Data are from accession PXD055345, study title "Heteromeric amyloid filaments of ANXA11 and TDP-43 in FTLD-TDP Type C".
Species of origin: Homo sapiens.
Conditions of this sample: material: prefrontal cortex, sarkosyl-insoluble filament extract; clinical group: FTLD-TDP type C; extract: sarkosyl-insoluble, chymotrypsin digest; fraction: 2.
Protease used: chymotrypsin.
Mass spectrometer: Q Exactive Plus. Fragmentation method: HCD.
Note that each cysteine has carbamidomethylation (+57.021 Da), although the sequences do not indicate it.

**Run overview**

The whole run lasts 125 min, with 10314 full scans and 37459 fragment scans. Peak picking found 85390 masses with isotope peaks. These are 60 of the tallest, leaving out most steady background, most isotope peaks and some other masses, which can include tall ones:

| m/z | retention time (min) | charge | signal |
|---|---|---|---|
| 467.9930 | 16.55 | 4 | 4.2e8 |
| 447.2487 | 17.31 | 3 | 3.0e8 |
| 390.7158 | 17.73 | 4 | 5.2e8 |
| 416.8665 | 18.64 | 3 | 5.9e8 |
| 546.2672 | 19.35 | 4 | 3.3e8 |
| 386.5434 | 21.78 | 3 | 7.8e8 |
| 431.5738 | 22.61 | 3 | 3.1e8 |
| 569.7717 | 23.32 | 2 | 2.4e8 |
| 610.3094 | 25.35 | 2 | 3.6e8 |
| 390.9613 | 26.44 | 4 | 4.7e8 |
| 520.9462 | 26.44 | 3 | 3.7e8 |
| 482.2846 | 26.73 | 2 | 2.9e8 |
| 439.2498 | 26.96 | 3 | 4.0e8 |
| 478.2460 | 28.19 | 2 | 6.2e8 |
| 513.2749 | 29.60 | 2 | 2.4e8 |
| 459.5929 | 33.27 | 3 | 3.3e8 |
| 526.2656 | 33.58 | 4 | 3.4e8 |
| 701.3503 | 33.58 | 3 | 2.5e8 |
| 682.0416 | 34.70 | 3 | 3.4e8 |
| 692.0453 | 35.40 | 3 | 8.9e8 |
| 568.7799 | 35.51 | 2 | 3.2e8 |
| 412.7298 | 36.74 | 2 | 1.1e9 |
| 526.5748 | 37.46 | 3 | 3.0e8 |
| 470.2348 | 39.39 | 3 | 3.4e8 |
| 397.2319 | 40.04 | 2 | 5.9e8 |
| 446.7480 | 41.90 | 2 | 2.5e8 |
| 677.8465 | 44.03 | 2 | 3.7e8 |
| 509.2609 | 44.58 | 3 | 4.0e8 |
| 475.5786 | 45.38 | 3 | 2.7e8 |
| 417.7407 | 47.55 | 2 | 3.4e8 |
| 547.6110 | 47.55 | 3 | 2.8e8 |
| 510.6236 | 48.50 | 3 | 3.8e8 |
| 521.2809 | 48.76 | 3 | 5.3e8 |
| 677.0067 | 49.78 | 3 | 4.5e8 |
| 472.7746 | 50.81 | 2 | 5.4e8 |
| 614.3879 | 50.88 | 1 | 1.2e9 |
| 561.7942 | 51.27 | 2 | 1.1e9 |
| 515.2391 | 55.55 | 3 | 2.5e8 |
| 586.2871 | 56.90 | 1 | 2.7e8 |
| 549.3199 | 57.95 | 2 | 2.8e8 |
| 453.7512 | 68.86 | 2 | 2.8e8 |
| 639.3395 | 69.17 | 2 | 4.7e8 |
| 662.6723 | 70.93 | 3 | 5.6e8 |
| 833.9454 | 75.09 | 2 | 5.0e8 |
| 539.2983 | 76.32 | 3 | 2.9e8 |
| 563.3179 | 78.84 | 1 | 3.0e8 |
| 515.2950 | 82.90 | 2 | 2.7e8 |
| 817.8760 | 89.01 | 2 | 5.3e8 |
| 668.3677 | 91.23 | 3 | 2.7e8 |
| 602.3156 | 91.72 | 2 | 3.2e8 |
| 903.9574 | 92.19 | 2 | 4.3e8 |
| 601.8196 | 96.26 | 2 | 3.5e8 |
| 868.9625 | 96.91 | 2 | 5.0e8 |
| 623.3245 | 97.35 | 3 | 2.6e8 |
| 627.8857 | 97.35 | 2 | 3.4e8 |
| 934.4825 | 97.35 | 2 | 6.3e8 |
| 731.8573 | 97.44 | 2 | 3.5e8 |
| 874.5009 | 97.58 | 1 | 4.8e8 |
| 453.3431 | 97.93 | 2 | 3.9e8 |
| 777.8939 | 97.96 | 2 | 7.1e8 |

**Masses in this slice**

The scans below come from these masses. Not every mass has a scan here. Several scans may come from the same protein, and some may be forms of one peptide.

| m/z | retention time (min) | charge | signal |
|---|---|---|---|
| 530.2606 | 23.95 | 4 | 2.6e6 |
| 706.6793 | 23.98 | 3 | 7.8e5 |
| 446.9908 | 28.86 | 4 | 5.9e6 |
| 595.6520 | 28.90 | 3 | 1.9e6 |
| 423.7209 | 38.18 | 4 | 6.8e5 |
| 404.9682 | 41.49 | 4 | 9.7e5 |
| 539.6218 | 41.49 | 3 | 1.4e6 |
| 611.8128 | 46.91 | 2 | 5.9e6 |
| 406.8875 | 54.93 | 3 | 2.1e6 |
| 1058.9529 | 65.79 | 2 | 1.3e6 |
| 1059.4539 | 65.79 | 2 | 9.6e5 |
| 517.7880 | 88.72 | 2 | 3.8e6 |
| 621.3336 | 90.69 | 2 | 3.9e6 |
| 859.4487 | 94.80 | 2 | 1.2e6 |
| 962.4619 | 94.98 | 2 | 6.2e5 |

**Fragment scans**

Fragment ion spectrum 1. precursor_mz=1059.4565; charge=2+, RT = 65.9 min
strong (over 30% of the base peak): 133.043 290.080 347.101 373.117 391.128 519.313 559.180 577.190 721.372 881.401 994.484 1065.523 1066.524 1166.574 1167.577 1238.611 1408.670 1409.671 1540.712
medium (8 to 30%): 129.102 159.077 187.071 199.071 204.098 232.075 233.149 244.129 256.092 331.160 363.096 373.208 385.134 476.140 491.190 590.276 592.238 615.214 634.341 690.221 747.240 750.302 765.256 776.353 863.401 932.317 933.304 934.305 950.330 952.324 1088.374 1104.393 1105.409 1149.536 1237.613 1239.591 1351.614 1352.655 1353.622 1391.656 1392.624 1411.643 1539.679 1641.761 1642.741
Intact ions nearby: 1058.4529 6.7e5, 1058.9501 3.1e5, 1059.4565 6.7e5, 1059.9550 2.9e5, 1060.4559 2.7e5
Candidate: DACETMGNATAICSDKTGTL picked at isotope +2
Confidence: very high, 99%
Next best: nothing close
From: Plasma membrane calcium-transporting ATPase 4 (ATP2B4, P23634) (or a close relative)
Annotated peaks: 881.40 y8; 1409.67 y14 iso1; 347.10 b3; 133.04 imm(C(cam)); 1167.58 y11 iso1; 721.37 y7; 290.08 internal-CE; 559.18 b5-H2O; 577.19 b5; 994.48 y9; 391.13 internal-CET; 373.12 internal-CET-H2O; 1166.57 y11; 1408.67 y14; 1066.52 y10 iso1; 1065.52 y10; 1238.61 y12 iso1; 519.31 y5; 950.33 b9; 476.14 b4; 690.22 b6-H2O; 634.34 y6; 491.19 internal-CSDK; 863.40 y8-H2O; 187.07 b2; 1391.66 y14-NH3; 159.08 a2; 1237.61 y12; 363.10 internal-CSD; 747.24 b7-H2O; 232.08 internal-AC; 233.15 y2; 765.26 b7; 934.31 b9-NH3 iso1; 244.13 internal-DK; 1149.54 y11-NH3; 331.16 internal-SDK; 933.30 b9-NH3; 932.32 b9-H2O; 373.21 y4-H2O

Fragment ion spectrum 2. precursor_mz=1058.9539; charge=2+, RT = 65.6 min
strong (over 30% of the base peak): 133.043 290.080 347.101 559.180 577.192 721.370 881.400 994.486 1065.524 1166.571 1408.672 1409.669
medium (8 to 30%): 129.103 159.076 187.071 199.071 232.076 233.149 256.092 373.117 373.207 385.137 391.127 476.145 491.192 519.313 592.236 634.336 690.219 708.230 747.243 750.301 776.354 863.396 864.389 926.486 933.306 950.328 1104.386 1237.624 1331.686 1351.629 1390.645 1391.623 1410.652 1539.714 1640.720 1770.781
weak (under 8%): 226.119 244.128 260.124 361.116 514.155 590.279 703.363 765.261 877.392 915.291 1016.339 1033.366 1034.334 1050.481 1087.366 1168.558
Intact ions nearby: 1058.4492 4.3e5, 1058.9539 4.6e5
Candidate: DACETMGNATAICSDKTGTL picked at isotope +1
Confidence: very high, 99%
Next best: nothing close
From: Plasma membrane calcium-transporting ATPase 4 (ATP2B4, P23634) (or a close relative)
Annotated peaks: 881.40 y8; 133.04 imm(C(cam)); 1409.67 y14 iso1; 577.19 b5; 1408.67 y14; 347.10 b3; 994.49 y9; 1166.57 y11; 290.08 internal-CE; 559.18 b5-H2O; 721.37 y7; 1065.52 y10; 519.31 y5; 950.33 b9; 373.12 internal-CET-H2O; 690.22 b6-H2O; 391.13 internal-CET; 1539.71 y15; 863.40 y8-H2O; 491.19 internal-CSDK; 634.34 y6; 159.08 a2; 476.15 b4; 933.31 b9-NH3; 187.07 b2; 708.23 b6; 232.08 internal-AC; 233.15 y2; 747.24 b7-H2O; 373.21 y4-H2O; 361.12 internal-ACE; 1033.37 b10-H2O; 703.36 y7-H2O; 244.13 internal-DK; 765.26 b7; 260.12 internal-TGT

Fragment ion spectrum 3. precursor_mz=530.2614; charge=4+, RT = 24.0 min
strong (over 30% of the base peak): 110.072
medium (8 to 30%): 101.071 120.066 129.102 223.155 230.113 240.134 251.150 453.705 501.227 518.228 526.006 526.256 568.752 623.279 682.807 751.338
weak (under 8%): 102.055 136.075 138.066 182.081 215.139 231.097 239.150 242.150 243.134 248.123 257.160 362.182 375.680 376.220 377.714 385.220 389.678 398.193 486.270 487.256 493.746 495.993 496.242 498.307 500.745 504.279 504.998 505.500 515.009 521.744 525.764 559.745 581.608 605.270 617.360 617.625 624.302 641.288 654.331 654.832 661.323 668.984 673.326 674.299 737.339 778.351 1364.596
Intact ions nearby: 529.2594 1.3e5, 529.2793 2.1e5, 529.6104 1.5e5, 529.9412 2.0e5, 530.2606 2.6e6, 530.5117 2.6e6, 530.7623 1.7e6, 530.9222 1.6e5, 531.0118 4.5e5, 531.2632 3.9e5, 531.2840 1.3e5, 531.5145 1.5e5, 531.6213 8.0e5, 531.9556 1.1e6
Candidate: HLESSSHQETLDHIQKQT
Confidence: very high, 99%
Next best: nothing close
From: DBIRD complex subunit ZNF326 (ZNF326, Q5BKZ1)
Annotated peaks: 110.07 imm(H); 251.15 b2; 223.16 a2; 682.81 b12 2+; 120.07 y1; 101.07 imm(Q); 526.26 precursor-NH3 4+ iso1; 526.01 precursor-NH3 4+; 751.34 b13 2+; 501.23 b13 3+; 453.71 b8 2+; 230.11 y2-H2O; 568.75 b10 2+; 623.28 b6-H2O; 518.23 b9 2+; 624.30 b16 3+; 389.68 b7 2+; 581.61 b15 3+; 496.24 y17 4+ iso1; 231.10 y2-NH3; 102.06 y1-H2O; 641.29 b6; 487.26 y4-NH3; 525.76 precursor-H2O 4+; 362.18 b3-H2O; 257.16 internal-QK; 376.22 y3; 215.14 internal-TL; 559.75 b10-H2O 2+; 377.71 y6 2+; 248.12 y2; 504.28 y4; 674.30 b12-NH3 2+; 495.99 y17 4+; 242.15 internal-IQ; 498.31 internal-IQKQ; 778.35 b7; 385.22 internal-QKQ; 617.36 y5; 243.13 internal-LE; 1364.60 b12; 486.27 y4-H2O

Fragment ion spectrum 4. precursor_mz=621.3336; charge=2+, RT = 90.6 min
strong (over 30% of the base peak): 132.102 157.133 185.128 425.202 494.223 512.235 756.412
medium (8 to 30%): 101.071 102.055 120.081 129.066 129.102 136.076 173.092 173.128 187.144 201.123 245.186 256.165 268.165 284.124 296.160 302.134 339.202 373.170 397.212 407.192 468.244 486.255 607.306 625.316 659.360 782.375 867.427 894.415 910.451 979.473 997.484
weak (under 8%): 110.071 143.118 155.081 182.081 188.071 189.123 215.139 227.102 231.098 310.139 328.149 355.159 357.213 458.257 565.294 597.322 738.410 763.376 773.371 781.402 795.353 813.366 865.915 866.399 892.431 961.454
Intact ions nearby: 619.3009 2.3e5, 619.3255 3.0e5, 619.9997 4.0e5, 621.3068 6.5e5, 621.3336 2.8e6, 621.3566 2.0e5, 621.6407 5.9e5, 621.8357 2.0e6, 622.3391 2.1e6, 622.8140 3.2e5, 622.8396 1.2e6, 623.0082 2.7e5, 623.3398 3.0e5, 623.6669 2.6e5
Candidate: ALATEPPTESLL
Confidence: very high, 99%
Next best: nothing close
From: Plasma membrane calcium-transporting ATPase 4 (ATP2B4, P23634) (or a close relative)
Annotated peaks: 756.41 y7; 185.13 b2; 157.13 a2; 132.10 y1; 512.24 internal-PPTES; 425.20 internal-TEPP; 468.24 b5-H2O; 256.17 b3; 284.12 internal-ATE-H2O; 979.47 b10-H2O; 486.26 b5; 296.16 internal-PPT; 173.13 internal-SL-CO; 339.20 b4-H2O; 245.19 y2; 997.48 b10; 201.12 internal-SL; 625.32 internal-PPTESL; 102.06 imm(E); 659.36 y6; 910.45 b9; 173.09 internal-AT; 302.13 internal-ATE; 357.21 b4; 155.08 internal-AT-H2O; 328.15 internal-TEP; 310.14 internal-TEP-H2O; 458.26 a5; 565.29 b6-H2O; 227.10 internal-EP; 231.10 internal-TE; 781.40 b8

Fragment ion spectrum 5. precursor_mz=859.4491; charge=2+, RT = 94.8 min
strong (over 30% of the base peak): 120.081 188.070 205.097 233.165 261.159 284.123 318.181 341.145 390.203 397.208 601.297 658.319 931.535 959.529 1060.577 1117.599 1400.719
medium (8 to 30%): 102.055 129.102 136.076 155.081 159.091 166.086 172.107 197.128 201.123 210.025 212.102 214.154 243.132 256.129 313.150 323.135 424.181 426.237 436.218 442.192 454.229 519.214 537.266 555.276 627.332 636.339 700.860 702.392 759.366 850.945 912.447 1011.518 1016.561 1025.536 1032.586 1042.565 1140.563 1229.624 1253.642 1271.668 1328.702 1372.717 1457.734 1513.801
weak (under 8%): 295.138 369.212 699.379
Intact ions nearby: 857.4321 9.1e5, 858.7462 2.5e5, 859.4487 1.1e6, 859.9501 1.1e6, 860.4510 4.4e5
Candidate: FIEVGRSAVTGPGELW
Confidence: very high, 99%
Next best: nothing close
From: Insulin receptor substrate 2 (IRS2, Q9Y4H2)
Annotated peaks: 959.53 b9; 233.17 a2; 318.18 y2; 1117.60 b11; 205.10 y1; 284.12 internal-PGE; 1060.58 b10; 1400.72 b14; 120.08 imm(F); 261.16 b2; 390.20 b3; 601.30 y5; 341.15 internal-GPGE; 931.54 a9; 397.21 internal-PGEL; 658.32 y6; 155.08 internal-GP; 159.09 imm(W); 1229.62 y12; 313.15 internal-TGPG; 759.37 y7; 1457.73 y14; 1042.57 b10-H2O; 1271.67 b13; 1372.72 a14; 1032.59 a10; 212.10 internal-GPG; 702.39 b6; 1328.70 y13; 1513.80 b15; 256.13 internal-TGP; 243.13 internal-IE; 102.06 imm(E); 627.33 b13-H2O 2+; 201.12 internal-VT; 636.34 b13 2+; 700.86 b14 2+

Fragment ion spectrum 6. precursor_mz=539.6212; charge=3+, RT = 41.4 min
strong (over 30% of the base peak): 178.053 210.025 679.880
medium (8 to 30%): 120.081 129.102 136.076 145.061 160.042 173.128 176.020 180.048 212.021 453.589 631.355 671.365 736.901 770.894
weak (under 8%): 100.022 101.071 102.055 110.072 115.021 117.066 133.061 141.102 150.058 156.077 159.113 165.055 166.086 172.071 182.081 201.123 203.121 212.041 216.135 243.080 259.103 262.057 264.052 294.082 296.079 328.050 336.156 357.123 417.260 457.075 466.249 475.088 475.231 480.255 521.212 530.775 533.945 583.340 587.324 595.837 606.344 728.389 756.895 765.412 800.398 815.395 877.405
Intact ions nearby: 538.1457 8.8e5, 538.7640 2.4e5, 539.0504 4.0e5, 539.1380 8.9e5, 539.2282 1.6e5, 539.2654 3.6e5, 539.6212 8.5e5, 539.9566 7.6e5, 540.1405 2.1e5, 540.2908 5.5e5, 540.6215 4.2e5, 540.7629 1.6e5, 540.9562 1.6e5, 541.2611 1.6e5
Candidate: SGNPADLEKRRQVF
Confidence: very high, 99%
Next best: nothing close
From: Plasma membrane calcium-transporting ATPase 4 (ATP2B4, P23634)
Annotated peaks: 679.88 y11 2+; 453.59 y11 3+; 631.36 y10 2+; 145.06 b2; 120.08 imm(F); 736.90 y12 2+; 671.37 y11-NH3 2+; 595.84 y9 2+; 765.41 y13 2+; 166.09 y1; 417.26 y6 2+; 728.39 y12-NH3 2+; 259.10 b3; 117.07 a2; 533.95 precursor-NH3 3+; 101.07 imm(Q); 756.90 y13-NH3 2+; 102.06 imm(E); 587.32 y9-NH3 2+

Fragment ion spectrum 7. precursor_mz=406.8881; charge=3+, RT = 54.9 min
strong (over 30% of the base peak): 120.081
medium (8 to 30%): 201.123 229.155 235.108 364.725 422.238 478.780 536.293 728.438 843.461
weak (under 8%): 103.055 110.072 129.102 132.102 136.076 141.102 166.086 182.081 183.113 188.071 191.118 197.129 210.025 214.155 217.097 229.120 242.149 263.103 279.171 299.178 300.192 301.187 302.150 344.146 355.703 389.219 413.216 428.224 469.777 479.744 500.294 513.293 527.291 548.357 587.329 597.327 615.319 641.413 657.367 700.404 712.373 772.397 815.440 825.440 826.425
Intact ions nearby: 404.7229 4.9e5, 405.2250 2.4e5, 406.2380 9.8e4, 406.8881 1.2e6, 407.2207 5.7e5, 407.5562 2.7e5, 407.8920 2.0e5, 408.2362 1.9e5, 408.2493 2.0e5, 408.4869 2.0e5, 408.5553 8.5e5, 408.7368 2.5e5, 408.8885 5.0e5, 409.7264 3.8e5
Candidate: FDIDSGRKAPL
Confidence: very high, 99%
Next best: nothing close
From: Plasma membrane calcium-transporting ATPase 4 (ATP2B4, P23634)
Annotated peaks: 120.08 imm(F); 201.12 internal-DI-CO; 229.16 y2; 536.29 y10 2+; 843.46 y8; 478.78 y9 2+; 422.24 y8 2+; 364.73 y7 2+; 728.44 y7; 235.11 a2; 229.12 internal-DI; 263.10 b2; 641.41 y6; 132.10 y1; 527.29 y10-H2O 2+; 344.15 internal-DID; 300.19 y3; 469.78 y9-H2O 2+

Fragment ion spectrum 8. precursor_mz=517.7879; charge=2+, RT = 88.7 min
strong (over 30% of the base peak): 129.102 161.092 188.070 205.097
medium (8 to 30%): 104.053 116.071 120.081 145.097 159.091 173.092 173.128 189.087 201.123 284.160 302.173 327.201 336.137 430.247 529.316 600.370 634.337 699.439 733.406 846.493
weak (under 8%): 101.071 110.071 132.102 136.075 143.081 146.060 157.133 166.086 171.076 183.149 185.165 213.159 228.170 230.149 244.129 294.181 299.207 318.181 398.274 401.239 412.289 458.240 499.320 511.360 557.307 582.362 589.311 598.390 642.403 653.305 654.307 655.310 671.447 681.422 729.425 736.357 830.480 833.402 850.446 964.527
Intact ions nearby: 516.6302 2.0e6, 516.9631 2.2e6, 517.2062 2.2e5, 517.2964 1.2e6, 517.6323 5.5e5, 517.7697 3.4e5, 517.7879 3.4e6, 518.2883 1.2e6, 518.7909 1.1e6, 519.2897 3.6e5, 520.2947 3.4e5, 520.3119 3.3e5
Candidate: TSIVKAVMW
Confidence: very high, 99%
Next best: nothing close
From: Plasma membrane calcium-transporting ATPase 4 (ATP2B4, P23634) (or a close relative)
Annotated peaks: 205.10 y1; 161.09 a2; 189.09 b2; 699.44 b7; 159.09 imm(W); 430.25 internal-KAVM; 733.41 y6; 284.16 b3-H2O; 104.05 imm(M); 336.14 y2; 634.34 y5; 600.37 b6; 846.49 y7; 302.17 b3; 299.21 internal-VKA; 412.29 internal-IVKA; 830.48 b8; 401.24 b4; 398.27 internal-VKAV; 171.08 b2-H2O; 582.36 b6-H2O; 671.45 a7; 681.42 b7-H2O

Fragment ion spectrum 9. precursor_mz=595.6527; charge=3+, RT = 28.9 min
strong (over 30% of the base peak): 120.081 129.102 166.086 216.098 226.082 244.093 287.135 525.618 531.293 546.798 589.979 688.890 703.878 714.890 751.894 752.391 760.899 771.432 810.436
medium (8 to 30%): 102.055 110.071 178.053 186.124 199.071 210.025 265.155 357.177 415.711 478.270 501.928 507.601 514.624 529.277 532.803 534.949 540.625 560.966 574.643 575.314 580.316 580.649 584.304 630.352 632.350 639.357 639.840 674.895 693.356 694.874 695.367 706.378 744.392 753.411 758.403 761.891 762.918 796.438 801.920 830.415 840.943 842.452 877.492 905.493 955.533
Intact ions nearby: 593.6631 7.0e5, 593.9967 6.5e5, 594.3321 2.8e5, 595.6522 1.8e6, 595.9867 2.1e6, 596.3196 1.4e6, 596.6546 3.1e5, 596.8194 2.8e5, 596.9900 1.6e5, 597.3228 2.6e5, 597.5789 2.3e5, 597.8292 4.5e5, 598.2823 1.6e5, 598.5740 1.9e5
Candidate: NEINSRKIHGEKNVF
Confidence: very high, 99%
Next best: nothing close
From: Plasma membrane calcium-transporting ATPase 4 (ATP2B4, P23634)
Annotated peaks: 244.09 b2; 120.08 imm(F); 216.10 a2; 166.09 y1; 771.43 y13 2+; 752.39 b13-NH3 2+; 760.90 b13 2+; 703.88 b12 2+; 751.89 b13-H2O 2+; 714.89 y12 2+; 589.98 precursor-NH3 3+; 546.80 b9 2+; 226.08 b2-H2O; 810.44 b14 2+; 110.07 imm(H); 265.16 y2; 830.42 y7; 693.36 y6; 415.71 y7 2+; 695.37 b12-NH3 2+; 357.18 b3; 842.45 b7; 102.06 imm(E); 762.92 y13-NH3 2+; 706.38 y12-NH3 2+; 955.53 b8; 478.27 b8 2+; 575.31 b10 2+; 694.87 b12-H2O 2+; 801.92 b14-NH3 2+; 514.62 y13 3+

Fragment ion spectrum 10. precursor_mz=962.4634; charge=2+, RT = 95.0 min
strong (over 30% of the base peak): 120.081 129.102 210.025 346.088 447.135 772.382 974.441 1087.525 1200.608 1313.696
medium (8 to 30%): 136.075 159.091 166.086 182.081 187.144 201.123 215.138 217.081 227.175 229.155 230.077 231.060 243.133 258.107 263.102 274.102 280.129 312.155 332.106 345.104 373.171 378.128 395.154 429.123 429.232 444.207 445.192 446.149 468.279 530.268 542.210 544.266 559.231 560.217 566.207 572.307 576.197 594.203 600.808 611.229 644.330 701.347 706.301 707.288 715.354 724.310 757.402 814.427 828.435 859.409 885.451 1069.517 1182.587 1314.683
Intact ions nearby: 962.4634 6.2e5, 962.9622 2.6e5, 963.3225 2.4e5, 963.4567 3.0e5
Candidate: GTDVAKEASDIILTDDNF
Confidence: very high, 99%
Next best: nothing close
From: Plasma membrane calcium-transporting ATPase 4 (ATP2B4, P23634) (or a close relative)
Annotated peaks: 1087.53 b11; 1200.61 b12; 974.44 b10; 120.08 imm(F); 1313.70 b13; 772.38 b8; 701.35 b7; 280.13 y2; 724.31 y6; 594.20 y5-NH3; 446.15 internal-TDDN; 217.08 internal-TD; 611.23 y5; 445.19 internal-LTDD; 332.11 internal-TDD; 215.14 internal-LT; 444.21 b5; 230.08 internal-DN; 263.10 y2-NH3; 1182.59 b12-H2O; 274.10 b3; 166.09 y1; 1069.52 b11-H2O; 572.31 b6; 544.27 b11 2+; 707.29 y6-NH3; 600.81 b12 2+; 395.15 y3; 231.06 internal-DD; 378.13 y3-NH3; 373.17 b4; 345.10 internal-DDN; 429.23 internal-SDII; 227.18 internal-II; 859.41 b9; 706.30 y6-H2O; 187.14 internal-LT-CO

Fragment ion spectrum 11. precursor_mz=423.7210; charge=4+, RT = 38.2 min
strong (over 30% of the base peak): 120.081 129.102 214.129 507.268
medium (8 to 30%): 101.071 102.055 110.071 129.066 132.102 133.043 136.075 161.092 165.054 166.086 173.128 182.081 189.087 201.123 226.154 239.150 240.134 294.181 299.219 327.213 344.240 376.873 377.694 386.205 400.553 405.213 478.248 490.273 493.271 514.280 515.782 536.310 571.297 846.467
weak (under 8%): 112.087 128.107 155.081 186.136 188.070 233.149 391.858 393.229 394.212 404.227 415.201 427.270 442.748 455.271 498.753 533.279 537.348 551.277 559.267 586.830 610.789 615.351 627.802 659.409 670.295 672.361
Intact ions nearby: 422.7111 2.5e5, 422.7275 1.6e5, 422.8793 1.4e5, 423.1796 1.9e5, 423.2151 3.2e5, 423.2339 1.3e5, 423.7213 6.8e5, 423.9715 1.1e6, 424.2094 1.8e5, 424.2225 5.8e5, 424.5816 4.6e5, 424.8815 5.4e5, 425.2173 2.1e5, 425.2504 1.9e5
Candidate: RGLQCRIEQEQKF
Confidence: very high, 99%
Next best: nothing close
From: Plasma membrane calcium-transporting ATPase 4 (ATP2B4, P23634)
Annotated peaks: 214.13 b2; 120.08 imm(F); 507.27 b8 2+; 386.21 b6 2+; 327.21 b3; 299.22 a3; 102.06 imm(E); 101.07 imm(Q); 166.09 y1; 294.18 y2; 571.30 b9 2+; 377.69 b6-NH3 2+; 405.21 y3-NH3; 133.04 imm(C(cam)); 610.79 y9-NH3 2+; 498.75 b8-NH3 2+; 186.14 a2; 455.27 b4; 442.75 b7 2+; 551.28 y4; 404.23 y3-H2O; 112.09 imm(R-NH3); 559.27 internal-CRIE

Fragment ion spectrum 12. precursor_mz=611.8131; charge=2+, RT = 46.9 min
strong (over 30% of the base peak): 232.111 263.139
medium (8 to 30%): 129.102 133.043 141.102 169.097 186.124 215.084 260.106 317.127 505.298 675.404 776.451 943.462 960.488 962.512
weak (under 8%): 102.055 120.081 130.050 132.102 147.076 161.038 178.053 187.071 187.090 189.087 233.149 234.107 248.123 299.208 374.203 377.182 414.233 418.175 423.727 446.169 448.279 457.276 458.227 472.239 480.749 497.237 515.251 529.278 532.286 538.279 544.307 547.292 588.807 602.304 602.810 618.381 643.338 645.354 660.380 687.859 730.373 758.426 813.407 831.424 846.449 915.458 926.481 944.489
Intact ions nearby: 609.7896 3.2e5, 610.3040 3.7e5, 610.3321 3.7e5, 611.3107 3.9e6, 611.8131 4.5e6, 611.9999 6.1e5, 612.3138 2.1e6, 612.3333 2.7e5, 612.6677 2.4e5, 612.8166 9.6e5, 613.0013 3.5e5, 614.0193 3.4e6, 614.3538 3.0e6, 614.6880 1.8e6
Candidate: ERFVKGENPF
Confidence: very high, 99%
Next best: nothing close
From: DBIRD complex subunit ZNF326 (ZNF326, Q5BKZ1)
Annotated peaks: 263.14 y2; 960.49 b8; 943.46 b8-NH3; 846.45 b7; 660.38 b5; 532.29 b4; 602.81 precursor-H2O 2+; 529.28 b9 2+; 423.73 b7 2+; 120.08 imm(F); 480.75 b8 2+; 102.06 a1; 377.18 y3; 547.29 y9 2+; 472.24 b8-NH3 2+; 414.23 internal-VKGE

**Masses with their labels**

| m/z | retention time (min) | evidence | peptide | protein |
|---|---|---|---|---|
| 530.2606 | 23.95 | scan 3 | HLESSSHQETLDHIQKQT | ZNF326 |
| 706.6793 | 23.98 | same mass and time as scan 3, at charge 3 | HLESSSHQETLDHIQKQT | ZNF326 |
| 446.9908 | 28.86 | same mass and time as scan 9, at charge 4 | NEINSRKIHGEKNVF | ATP2B4 |
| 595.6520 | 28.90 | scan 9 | NEINSRKIHGEKNVF | ATP2B4 |
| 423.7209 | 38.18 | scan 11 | RGLQCRIEQEQKF | ATP2B4 |
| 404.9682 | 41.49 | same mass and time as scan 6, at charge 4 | SGNPADLEKRRQVF | ATP2B4 |
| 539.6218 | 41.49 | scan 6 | SGNPADLEKRRQVF | ATP2B4 |
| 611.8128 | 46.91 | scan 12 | ERFVKGENPF | ZNF326 |
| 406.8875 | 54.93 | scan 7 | FDIDSGRKAPL | ATP2B4 |
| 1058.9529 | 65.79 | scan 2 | DACETMGNATAICSDKTGTL picked at isotope +1 | ATP2B4 (or a close relative) |
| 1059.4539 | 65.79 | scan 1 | DACETMGNATAICSDKTGTL picked at isotope +2 | ATP2B4 (or a close relative) |
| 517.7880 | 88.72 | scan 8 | TSIVKAVMW | ATP2B4 (or a close relative) |
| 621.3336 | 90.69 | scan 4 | ALATEPPTESLL | ATP2B4 (or a close relative) |
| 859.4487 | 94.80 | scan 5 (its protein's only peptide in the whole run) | FIEVGRSAVTGPGELW | IRS2 (rests on one peptide) |
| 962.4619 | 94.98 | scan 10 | GTDVAKEASDIILTDDNF | ATP2B4 (or a close relative) |

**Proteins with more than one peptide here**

- Scans 1, 2, 4, 6, 7, 8, 9, 10 and 11: 8 peptides of Plasma membrane calcium-transporting ATPase 4 (ATP2B4, P23634). These scans cover residues 67-80, 178-190, 451-470, 806-832, 889-900, 942-952 and 974-988 of its 1241 residues. 4 of the peptides could also come from a close relative.
- Scans 3 and 12: 2 peptides of DBIRD complex subunit ZNF326 (ZNF326, Q5BKZ1). These scans cover residues 330-347 and 463-472 of its 582 residues.